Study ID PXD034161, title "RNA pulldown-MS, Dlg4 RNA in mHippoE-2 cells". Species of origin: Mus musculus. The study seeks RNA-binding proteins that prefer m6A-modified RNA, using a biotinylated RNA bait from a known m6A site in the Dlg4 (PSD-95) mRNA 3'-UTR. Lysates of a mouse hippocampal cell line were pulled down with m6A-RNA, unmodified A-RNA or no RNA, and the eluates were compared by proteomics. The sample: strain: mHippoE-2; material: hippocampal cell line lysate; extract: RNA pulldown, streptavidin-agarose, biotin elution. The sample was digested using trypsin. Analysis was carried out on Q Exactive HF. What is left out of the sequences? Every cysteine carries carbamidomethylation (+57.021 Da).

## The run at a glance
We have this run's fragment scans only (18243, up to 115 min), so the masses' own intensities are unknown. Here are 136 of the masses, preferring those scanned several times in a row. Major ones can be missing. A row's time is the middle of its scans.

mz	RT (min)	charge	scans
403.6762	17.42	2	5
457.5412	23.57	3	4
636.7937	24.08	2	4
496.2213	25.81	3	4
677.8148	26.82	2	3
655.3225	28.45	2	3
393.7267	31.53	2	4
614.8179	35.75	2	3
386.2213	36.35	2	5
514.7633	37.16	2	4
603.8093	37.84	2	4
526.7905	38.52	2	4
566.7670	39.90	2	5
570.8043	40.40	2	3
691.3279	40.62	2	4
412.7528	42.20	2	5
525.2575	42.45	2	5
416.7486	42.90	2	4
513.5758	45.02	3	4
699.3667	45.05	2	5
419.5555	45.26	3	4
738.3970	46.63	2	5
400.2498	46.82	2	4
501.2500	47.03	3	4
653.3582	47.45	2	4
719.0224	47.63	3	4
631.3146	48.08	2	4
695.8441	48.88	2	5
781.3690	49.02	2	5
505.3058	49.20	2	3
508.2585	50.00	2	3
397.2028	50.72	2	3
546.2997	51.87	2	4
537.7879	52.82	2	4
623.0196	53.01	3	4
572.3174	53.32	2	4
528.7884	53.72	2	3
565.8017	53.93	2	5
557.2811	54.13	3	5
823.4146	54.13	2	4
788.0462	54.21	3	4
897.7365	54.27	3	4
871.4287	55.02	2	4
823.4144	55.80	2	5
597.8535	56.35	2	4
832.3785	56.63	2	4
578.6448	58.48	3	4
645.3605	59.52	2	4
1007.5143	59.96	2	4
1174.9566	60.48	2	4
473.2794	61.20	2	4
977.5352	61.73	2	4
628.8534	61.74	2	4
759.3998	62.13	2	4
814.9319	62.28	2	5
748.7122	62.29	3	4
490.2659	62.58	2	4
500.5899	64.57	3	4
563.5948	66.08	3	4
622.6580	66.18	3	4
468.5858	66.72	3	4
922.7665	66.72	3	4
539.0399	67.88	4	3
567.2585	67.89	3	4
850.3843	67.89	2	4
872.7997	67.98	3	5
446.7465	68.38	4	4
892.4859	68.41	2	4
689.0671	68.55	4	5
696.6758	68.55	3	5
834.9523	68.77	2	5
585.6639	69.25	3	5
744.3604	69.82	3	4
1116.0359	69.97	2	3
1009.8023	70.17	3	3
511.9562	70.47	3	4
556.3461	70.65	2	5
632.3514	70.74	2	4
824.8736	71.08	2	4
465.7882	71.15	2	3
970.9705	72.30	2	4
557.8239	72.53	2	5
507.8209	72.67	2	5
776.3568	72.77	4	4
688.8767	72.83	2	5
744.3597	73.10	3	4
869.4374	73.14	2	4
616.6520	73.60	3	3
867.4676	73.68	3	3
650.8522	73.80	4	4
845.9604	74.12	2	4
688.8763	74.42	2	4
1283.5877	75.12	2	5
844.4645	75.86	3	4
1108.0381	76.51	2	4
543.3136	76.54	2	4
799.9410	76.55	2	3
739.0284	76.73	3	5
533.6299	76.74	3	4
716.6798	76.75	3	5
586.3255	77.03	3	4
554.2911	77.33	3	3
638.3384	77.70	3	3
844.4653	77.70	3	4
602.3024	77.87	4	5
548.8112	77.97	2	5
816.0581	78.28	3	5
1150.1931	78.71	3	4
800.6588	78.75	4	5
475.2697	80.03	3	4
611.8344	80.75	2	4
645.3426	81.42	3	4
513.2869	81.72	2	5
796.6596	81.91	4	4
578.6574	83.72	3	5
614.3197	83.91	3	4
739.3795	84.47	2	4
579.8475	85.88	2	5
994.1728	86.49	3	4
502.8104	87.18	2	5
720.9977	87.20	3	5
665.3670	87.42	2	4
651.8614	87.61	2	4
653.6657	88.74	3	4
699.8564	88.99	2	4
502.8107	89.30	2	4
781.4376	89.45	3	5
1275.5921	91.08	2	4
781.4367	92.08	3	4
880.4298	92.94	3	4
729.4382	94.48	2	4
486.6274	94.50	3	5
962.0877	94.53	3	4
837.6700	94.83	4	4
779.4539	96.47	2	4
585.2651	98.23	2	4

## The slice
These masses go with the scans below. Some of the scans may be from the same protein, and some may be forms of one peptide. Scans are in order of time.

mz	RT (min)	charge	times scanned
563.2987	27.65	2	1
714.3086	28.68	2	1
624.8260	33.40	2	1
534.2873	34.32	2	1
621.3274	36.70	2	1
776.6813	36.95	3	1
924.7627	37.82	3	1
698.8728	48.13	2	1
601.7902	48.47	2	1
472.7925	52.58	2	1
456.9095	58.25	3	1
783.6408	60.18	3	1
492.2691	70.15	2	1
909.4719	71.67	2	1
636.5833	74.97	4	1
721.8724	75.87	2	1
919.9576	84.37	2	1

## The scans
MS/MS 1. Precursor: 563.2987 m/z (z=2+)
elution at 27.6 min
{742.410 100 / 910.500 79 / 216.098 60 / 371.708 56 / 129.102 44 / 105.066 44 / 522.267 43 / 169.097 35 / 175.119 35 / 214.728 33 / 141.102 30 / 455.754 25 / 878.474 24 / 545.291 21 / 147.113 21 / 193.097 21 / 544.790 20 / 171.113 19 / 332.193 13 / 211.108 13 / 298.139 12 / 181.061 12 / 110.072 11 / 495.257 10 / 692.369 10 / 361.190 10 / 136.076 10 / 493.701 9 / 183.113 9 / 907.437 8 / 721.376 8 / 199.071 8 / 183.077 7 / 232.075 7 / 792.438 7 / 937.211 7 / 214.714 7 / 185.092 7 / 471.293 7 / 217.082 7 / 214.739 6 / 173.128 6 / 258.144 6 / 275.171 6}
Possible identities:
* SQPAPSSPVQK, 0.99
Protein: Krueppel-like factor 10 (Klf10, O89091)
Annotated peaks: 147.113 = y1 | 275.171 = y2 | 471.293 = y4 | 742.410 = y7 | 371.708 = y7^2+ | 910.500 = y9 | 455.754 = y9^2+ | 216.098 = b2 | 129.102 = y1-18 | 258.144 = y2-17 | 199.071 = b2-17

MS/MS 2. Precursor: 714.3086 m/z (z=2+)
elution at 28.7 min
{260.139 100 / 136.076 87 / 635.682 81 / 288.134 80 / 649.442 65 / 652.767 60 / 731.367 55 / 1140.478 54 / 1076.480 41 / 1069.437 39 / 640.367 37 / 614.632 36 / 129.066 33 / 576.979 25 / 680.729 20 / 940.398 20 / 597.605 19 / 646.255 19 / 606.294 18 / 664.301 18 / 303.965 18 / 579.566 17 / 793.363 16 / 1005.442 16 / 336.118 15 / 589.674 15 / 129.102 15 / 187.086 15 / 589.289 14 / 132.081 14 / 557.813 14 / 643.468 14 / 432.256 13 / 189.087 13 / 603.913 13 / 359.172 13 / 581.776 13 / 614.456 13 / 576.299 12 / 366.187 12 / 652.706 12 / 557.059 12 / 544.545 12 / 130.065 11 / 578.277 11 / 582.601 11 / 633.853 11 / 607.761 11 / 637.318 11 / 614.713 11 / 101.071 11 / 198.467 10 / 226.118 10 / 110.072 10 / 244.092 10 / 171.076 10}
Possible identities:
* TWAEM[+15.9949]SQTSNEK, 0.90
Protein: WD repeat-containing protein 76 (Wdr76, A6PWY4)
Annotated peaks: 578.277 = y5 | 793.363 = y7 | 940.398 = y8 | 1069.437 = y9 | 1140.478 = y10 | 288.134 = b2 | 359.172 = b3 | 129.102 = y1-18 | 1005.442 = y9-64 | 1076.480 = y10-64 | 260.139 = a2 | 101.071 = imm(Q)

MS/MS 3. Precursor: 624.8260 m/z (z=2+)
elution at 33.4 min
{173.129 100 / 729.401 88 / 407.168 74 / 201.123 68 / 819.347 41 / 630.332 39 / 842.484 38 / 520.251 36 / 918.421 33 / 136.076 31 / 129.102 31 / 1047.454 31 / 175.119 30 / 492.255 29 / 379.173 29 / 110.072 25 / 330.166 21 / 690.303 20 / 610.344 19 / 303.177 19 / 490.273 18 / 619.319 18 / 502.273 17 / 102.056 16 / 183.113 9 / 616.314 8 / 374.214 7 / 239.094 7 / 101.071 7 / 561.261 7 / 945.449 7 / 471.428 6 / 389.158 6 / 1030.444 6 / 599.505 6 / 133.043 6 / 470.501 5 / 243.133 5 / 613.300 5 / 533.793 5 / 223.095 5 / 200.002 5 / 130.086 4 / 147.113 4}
Possible identities:
* [-17.0265]-QASHIVQQAQR, 0.99
Protein: Pleckstrin homology-like domain family B member 2 (Phldb2, Q8K1N2)
Annotated peaks: 175.119 = y1 | 303.177 = y2 | 374.214 = y3 | 502.273 = y4 | 630.332 = y5 | 729.401 = y6 | 842.484 = y7 | 490.273 = y8^2+ | 533.793 = y9^2+ | 407.168 = b4 | 520.251 = b5 | 619.319 = b6 | 613.300 = y5-17 | 389.158 = b4-18 | 379.173 = a4 | 492.255 = a5 | 616.314 = parent-17^2+ | 101.071 = imm(Q) | 110.072 = imm(H)
Apparently also in the isolation window: SLEVEEEEQR (2+), giving 201.123 = b2 | 330.166 = b3 | 561.261 = y4 | 690.303 = y5 | 819.347 = y6 | 918.421 = y7 | 1047.454 = y8

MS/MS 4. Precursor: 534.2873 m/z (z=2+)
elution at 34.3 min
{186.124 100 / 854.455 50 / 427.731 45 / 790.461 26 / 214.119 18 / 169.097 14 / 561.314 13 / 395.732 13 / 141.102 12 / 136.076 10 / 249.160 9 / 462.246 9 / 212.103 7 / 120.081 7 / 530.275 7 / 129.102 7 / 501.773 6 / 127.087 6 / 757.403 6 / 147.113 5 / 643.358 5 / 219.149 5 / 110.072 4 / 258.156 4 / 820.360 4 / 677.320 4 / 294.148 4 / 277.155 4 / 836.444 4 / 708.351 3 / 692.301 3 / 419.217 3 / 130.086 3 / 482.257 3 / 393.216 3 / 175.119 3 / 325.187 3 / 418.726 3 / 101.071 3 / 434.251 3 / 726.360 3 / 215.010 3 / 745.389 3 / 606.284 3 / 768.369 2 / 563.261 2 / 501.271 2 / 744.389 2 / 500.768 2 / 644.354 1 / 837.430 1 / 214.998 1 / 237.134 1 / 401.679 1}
Possible identities:
* NVPNLHVM[+15.9949]K, 0.99
Protein: Small ribosomal subunit protein eS10 (Rps10, P63325)
Annotated peaks: 147.113 = y1 | 294.148 = y2 | 393.216 = y3 | 530.275 = y4 | 643.358 = y5 | 757.403 = y6 | 854.455 = y7 | 427.731 = y7^2+ | 214.119 = b2 | 129.102 = y1-18 | 130.086 = y1-17 | 790.461 = y7-64 | 837.430 = y7-17 | 395.732 = y7-64^2+ | 419.217 = y7-17^2+ | 186.124 = a2 | 212.103 = int(PN) | 237.134 = int(HV) | 325.187 = int(PNL) | 462.246 = int(PNLH) | 561.314 = int(PNLHV) | 708.351 = int(PNLHVM[+15.9949]) | 110.072 = imm(H)

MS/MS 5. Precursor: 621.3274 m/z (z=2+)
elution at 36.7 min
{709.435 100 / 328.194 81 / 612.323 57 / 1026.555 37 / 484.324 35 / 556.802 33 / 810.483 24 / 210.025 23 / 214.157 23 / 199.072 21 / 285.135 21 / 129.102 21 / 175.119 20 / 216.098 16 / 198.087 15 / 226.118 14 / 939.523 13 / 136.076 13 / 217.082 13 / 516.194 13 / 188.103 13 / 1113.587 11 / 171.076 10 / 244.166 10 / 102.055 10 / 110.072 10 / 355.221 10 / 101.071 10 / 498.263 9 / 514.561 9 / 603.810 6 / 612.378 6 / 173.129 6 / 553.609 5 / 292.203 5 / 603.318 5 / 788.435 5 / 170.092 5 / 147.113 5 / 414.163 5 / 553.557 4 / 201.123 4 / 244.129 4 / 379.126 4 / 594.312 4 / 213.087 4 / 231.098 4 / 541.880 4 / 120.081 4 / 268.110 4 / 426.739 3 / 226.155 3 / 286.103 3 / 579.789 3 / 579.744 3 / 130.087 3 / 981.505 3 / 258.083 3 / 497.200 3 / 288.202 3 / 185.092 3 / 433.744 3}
Possible identities:
* QSSETPQPVLR, 0.99
Protein: Pleckstrin homology-like domain family B member 2 (Phldb2, Q8K1N2)
Annotated peaks: 175.119 = y1 | 288.202 = y2 | 484.324 = y4 | 612.378 = y5 | 709.435 = y6 | 355.221 = y6^2+ | 810.483 = y7 | 939.523 = y8 | 1026.555 = y9 | 1113.587 = y10 | 216.098 = b2 | 198.087 = b2-18 | 199.072 = b2-17 | 286.103 = b3-17 | 414.163 = b4-18 | 516.194 = b5-17 | 101.071 = a1 | 188.103 = a2 | 612.323 = parent-18^2+ | 213.087 = int(ET-18) | 217.082 = int(SE) | 226.118 = int(PQ) | 231.098 = int(ET) | 102.055 = imm(E)

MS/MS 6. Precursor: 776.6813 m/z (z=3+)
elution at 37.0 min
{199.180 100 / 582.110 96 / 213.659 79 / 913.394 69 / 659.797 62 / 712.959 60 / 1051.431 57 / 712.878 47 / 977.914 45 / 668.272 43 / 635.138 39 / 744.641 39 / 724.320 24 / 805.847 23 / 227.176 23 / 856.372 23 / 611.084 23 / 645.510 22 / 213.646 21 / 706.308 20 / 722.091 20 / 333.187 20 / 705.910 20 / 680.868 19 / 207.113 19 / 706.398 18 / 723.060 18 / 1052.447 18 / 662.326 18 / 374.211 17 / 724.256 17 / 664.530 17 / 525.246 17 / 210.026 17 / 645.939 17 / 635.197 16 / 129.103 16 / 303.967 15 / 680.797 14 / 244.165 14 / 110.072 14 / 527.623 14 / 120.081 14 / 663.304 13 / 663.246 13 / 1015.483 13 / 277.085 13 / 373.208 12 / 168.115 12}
Possible identities:
* LLM[+15.9949]ENTYEGPDSQKEEDASR, 0.99
Protein: Sister chromatid cohesion protein DCC1 (DSCC1, Q14AI0)
Annotated peaks: 333.187 = y3 | 706.308 = y6 | 525.246 = y9^2+ | 659.797 = y12^2+ | 724.320 = y13^2+ | 805.847 = y14^2+ | 856.372 = y15^2+ | 913.394 = y16^2+ | 977.914 = y17^2+ | 1051.431 = y18^2+ | 227.176 = b2 | 374.211 = b3 | 199.180 = a2

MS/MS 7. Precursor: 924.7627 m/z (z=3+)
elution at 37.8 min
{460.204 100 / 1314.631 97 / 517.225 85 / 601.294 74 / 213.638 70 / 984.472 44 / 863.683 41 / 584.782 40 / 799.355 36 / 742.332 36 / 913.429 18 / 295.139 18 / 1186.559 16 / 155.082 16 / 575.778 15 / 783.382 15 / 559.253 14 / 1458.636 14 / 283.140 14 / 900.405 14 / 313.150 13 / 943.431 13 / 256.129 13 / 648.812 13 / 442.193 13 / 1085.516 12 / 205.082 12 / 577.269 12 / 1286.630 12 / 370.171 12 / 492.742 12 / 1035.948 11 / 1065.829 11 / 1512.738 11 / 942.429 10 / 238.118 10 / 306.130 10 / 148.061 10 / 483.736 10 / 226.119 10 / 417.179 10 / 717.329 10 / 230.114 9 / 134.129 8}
Possible identities:
* SRVEEPGGTATTQPTAM[+15.9949]AATGPQGPGTGE, 0.99
Protein: Forkhead box protein K1 (Foxk1, P42128)
Annotated peaks: 148.061 = y1 | 205.082 = y2 | 306.130 = y3 | 460.204 = y5 | 517.225 = y6 | 742.332 = y8 | 799.355 = y9 | 900.405 = y10 | 1458.636 = y16 | 601.294 = b5 | 913.429 = b9 | 984.472 = b10 | 492.742 = b10^2+ | 1085.516 = b11 | 1186.559 = b12 | 1314.631 = b13 | 1512.738 = b15 | 442.193 = y5-18 | 483.736 = b10-18^2+ | 584.782 = b12-18^2+ | 648.812 = b13-18^2+ | 783.382 = b16-18^2+ | 1286.630 = a13 | 155.082 = int(PG) | 226.119 = int(QP) | 230.114 = int(TQ) | 238.118 = int(TGP-18) | 256.129 = int(TGP) | 283.140 = int(GPQ) | 313.150 = int(PGGT) | 417.179 = int(PTAM[+15.9949]) | 559.253 = int(PTAM[+15.9949]AA)

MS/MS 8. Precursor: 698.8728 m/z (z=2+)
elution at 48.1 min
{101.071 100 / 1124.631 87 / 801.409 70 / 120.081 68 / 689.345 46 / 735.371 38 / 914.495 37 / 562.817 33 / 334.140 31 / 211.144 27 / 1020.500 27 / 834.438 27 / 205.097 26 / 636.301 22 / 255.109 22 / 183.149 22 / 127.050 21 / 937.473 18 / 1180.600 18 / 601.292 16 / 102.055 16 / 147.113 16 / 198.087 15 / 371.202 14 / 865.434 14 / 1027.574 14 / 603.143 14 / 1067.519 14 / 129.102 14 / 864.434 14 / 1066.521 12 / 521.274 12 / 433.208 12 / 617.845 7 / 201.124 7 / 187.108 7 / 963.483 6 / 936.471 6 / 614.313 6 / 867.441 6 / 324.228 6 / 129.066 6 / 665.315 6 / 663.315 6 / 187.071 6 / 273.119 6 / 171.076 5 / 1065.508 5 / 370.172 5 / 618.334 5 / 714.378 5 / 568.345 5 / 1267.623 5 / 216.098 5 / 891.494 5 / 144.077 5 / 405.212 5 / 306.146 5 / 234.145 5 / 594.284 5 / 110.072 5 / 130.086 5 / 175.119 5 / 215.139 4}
Possible identities:
* GSQPLISLTEHSK, 0.99
Protein: WD repeat-containing protein 76 (Wdr76, A6PWY4)
Annotated peaks: 147.113 = y1 | 234.145 = y2 | 371.202 = y3 | 601.292 = y5 | 714.378 = y6 | 801.409 = y7 | 914.495 = y8 | 1027.574 = y9 | 1124.631 = y10 | 562.817 = y10^2+ | 273.119 = b3 | 370.172 = b4 | 129.102 = y1-18 | 130.086 = y1-17 | 617.845 = y11-18^2+ | 618.334 = y11-17^2+ | 127.050 = b2-18 | 255.109 = b3-18 | 324.228 = int(PLI) | 101.071 = imm(Q) | 102.055 = imm(E) | 110.072 = imm(H)

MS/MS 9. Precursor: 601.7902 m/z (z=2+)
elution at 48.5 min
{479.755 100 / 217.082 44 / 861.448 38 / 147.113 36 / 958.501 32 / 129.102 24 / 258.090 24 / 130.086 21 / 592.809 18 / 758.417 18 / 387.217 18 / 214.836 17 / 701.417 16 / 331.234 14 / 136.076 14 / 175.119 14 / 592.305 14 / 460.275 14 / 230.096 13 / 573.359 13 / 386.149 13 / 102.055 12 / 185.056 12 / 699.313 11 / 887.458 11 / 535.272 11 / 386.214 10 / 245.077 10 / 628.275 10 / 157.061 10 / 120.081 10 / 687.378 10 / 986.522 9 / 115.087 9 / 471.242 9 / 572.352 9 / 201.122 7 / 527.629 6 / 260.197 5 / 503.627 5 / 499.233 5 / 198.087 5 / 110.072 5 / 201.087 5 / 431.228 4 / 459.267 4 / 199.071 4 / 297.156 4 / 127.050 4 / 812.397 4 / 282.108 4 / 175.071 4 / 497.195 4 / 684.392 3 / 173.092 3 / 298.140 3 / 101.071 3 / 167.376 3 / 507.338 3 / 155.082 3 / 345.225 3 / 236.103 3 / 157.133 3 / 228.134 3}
Possible identities:
* MSPEPSENALK, 0.80
Protein: SPATA31 subfamily H member 1 (Spata31h1, A0A1W2P6U8), if the peptide is right
Annotated peaks: 147.113 = y1 | 260.197 = y2 | 331.234 = y3 | 887.458 = y8 | 129.102 = y1-18 | 130.086 = y1-17 | 102.055 = imm(E)

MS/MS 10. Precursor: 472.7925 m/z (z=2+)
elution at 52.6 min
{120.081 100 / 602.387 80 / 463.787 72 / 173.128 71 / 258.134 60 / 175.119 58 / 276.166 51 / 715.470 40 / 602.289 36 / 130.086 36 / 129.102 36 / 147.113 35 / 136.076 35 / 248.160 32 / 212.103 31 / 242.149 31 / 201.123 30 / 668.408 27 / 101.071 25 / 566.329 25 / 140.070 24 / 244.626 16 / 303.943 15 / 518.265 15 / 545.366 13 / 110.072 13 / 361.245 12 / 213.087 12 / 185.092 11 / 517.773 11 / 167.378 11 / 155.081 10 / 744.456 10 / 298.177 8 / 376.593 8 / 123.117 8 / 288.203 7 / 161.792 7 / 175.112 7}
Possible identities:
* QTIGALLTK, 0.99
Protein: Sister chromatid cohesion protein DCC1 (DSCC1, Q14AI0)
Annotated peaks: 147.113 = y1 | 248.160 = y2 | 361.245 = y3 | 545.366 = y5 | 602.387 = y6 | 715.470 = y7 | 129.102 = y1-18 | 130.086 = y1-17 | 212.103 = b2-18 | 213.087 = b2-17 | 566.329 = b6-18 | 101.071 = a1 | 463.787 = parent-18^2+ | 242.149 = int(IGA)

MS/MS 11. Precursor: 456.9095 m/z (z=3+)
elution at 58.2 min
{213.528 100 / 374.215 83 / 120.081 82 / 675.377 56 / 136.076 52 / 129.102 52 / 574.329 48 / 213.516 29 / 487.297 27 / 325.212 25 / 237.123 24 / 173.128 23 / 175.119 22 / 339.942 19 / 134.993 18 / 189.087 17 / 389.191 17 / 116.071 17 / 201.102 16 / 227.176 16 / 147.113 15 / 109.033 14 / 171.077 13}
Possible identities:
* STAYSALTSIAQR, 0.99
Protein: Cytosolic Fe-S cluster assembly factor NUBP2 (Nubp2, Q9R061)
Annotated peaks: 175.119 = y1 | 374.215 = y3 | 487.297 = y4 | 574.329 = y5 | 675.377 = y6 | 189.087 = b2 | 171.077 = b2-18 | 136.076 = imm(Y)

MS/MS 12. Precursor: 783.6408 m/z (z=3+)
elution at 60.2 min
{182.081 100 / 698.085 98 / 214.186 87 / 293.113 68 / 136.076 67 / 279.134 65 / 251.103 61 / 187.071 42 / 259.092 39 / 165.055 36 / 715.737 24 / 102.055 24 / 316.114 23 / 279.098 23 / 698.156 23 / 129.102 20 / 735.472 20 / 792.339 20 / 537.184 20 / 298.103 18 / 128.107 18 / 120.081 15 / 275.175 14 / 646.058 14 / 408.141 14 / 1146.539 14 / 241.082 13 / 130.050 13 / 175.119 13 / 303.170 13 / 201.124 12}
Possible identities: unassigned

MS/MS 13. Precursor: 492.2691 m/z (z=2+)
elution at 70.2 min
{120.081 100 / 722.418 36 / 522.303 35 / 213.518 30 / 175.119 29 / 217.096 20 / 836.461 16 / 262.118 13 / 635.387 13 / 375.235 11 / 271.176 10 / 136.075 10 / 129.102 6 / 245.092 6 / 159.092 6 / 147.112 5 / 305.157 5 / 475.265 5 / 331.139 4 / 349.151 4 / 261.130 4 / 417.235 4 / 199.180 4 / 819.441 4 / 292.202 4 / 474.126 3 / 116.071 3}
Possible identities:
* FNSLFSLR, 0.99
Protein: Sister chromatid cohesion protein DCC1 (DSCC1, Q14AI0)
Annotated peaks: 175.119 = y1 | 375.235 = y3 | 522.303 = y4 | 635.387 = y5 | 722.418 = y6 | 836.461 = y7 | 262.118 = b2 | 349.151 = b3 | 271.176 = y2-17 | 819.441 = y7-17 | 245.092 = b2-17 | 331.139 = b3-18 | 120.081 = imm(F)

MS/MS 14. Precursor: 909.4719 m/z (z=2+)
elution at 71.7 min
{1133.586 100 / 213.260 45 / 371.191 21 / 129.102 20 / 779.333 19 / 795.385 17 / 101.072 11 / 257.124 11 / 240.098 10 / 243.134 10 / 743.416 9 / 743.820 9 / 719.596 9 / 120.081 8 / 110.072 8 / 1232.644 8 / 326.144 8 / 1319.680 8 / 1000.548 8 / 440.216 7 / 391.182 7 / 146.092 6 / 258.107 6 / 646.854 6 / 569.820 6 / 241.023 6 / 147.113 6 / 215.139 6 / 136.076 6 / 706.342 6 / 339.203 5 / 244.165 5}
Possible identities:
* LEQQSVPAAVFGSLKED, 0.90
Protein: Pre-mRNA-splicing factor SYF1 (Xab2, Q9DCD2)
Annotated peaks: 391.182 = y3 | 795.385 = y7 | 1133.586 = y11 | 1232.644 = y12 | 1319.680 = y13 | 243.134 = b2 | 371.191 = b3 | 215.139 = a2 | 240.098 = int(EQ-18) | 257.124 = int(QQ) | 258.107 = int(EQ) | 339.203 = int(VPAA) | 101.072 = imm(Q) | 120.081 = imm(F)

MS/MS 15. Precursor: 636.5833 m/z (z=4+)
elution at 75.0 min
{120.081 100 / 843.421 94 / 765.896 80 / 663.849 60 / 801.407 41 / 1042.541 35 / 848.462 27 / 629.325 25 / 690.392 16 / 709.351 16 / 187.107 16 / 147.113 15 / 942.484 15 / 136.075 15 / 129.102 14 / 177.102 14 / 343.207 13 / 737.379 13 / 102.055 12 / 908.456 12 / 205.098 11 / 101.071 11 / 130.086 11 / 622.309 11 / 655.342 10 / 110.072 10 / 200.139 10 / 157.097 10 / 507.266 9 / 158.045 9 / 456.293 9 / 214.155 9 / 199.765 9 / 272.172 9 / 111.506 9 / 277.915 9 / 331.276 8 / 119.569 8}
Possible identities:
* KGSLQDVDVAGFGNLGHSASFLAPR, 0.99
Protein: Pleckstrin homology-like domain family B member 2 (Phldb2, Q8K1N2)
Annotated peaks: 272.172 = y2 | 343.207 = y3 | 456.293 = y4 | 690.392 = y6 | 848.462 = y8 | 1042.541 = y10 | 663.849 = y13^2+ | 737.379 = y14^2+ | 765.896 = y15^2+ | 801.407 = y16^2+ | 908.456 = y18^2+ | 629.325 = b6 | 843.421 = b8 | 942.484 = b9 | 507.266 = b10^2+ | 655.342 = y13-17^2+ | 177.102 = int(GF-28) | 205.098 = int(GF) | 101.071 = imm(Q) | 110.072 = imm(H) | 120.081 = imm(F)

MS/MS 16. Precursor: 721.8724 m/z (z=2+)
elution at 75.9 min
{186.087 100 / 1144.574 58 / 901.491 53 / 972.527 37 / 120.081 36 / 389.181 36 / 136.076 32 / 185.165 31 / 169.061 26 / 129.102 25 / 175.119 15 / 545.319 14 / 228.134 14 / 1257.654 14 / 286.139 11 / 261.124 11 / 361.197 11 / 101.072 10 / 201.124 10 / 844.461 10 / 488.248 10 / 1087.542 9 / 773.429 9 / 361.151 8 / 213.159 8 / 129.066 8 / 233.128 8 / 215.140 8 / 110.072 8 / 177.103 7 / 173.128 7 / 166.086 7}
Possible identities:
* GQLGDAGALDAIWR, 0.99
Protein: Tyrosine-protein phosphatase non-receptor type 23 (Ptpn23, Q6PB44)
Annotated peaks: 175.119 = y1 | 361.197 = y2 | 545.319 = y4 | 773.429 = y6 | 844.461 = y7 | 901.491 = y8 | 972.527 = y9 | 1087.542 = y10 | 1144.574 = y11 | 1257.654 = y12 | 186.087 = b2 | 169.061 = b2-17 | 129.066 = int(AG) | 286.139 = int(LGD) | 101.072 = imm(Q)

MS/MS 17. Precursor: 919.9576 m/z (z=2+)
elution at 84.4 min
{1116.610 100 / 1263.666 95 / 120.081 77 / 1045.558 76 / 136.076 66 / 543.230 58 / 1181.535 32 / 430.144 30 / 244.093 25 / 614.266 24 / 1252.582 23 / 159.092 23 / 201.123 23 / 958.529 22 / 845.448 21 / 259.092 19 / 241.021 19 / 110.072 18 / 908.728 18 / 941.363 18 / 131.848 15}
Possible identities:
* ENANFFASLQLAESAAR, 0.90
Protein: WD repeat-containing protein 76 (Wdr76, A6PWY4)
Annotated peaks: 845.448 = y8 | 958.529 = y9 | 1045.558 = y10 | 1116.610 = y11 | 1263.666 = y12 | 244.093 = b2 | 201.123 = int(SL) | 120.081 = imm(F)

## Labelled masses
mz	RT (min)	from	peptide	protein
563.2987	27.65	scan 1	SQPAPSSPVQK	Klf10
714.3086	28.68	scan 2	TWAEM[+15.9949]SQTSNEK	Wdr76
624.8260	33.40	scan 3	[-17.0265]-QASHIVQQAQR	Phldb2
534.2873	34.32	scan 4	NVPNLHVM[+15.9949]K	Rps10
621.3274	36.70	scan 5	QSSETPQPVLR	Phldb2
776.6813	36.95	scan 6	LLM[+15.9949]ENTYEGPDSQKEEDASR	DSCC1
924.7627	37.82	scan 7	SRVEEPGGTATTQPTAM[+15.9949]AATGPQGPGTGE	Foxk1
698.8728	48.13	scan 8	GSQPLISLTEHSK	Wdr76
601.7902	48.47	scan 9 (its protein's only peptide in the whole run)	MSPEPSENALK (uncertain)	Spata31h1, if the peptide is right (rests on one peptide)
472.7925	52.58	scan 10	QTIGALLTK	DSCC1
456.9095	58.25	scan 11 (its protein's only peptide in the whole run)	STAYSALTSIAQR	Nubp2 (rests on one peptide)
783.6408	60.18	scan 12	unlabelled	-
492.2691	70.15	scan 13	FNSLFSLR	DSCC1
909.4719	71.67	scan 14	LEQQSVPAAVFGSLKED	Xab2
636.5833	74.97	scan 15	KGSLQDVDVAGFGNLGHSASFLAPR	Phldb2
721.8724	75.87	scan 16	GQLGDAGALDAIWR	Ptpn23
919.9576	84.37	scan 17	ENANFFASLQLAESAAR	Wdr76

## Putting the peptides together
- Scans 2, 8 and 17: 3 peptides of WD repeat-containing protein 76 (Wdr76, A6PWY4). These scans cover residues 169-185, 271-282 and 481-493 of its 622 residues.
- Scans 3, 5 and 15: 3 peptides of Pleckstrin homology-like domain family B member 2 (Phldb2, Q8K1N2). These scans cover residues 396-406, 508-532 and 767-777 of its 1249 residues.
- Scans 6, 10 and 13: 3 peptides of Sister chromatid cohesion protein DCC1 (DSCC1, Q14AI0). These scans cover residues 147-166, 344-351 and 371-379 of its 399 residues.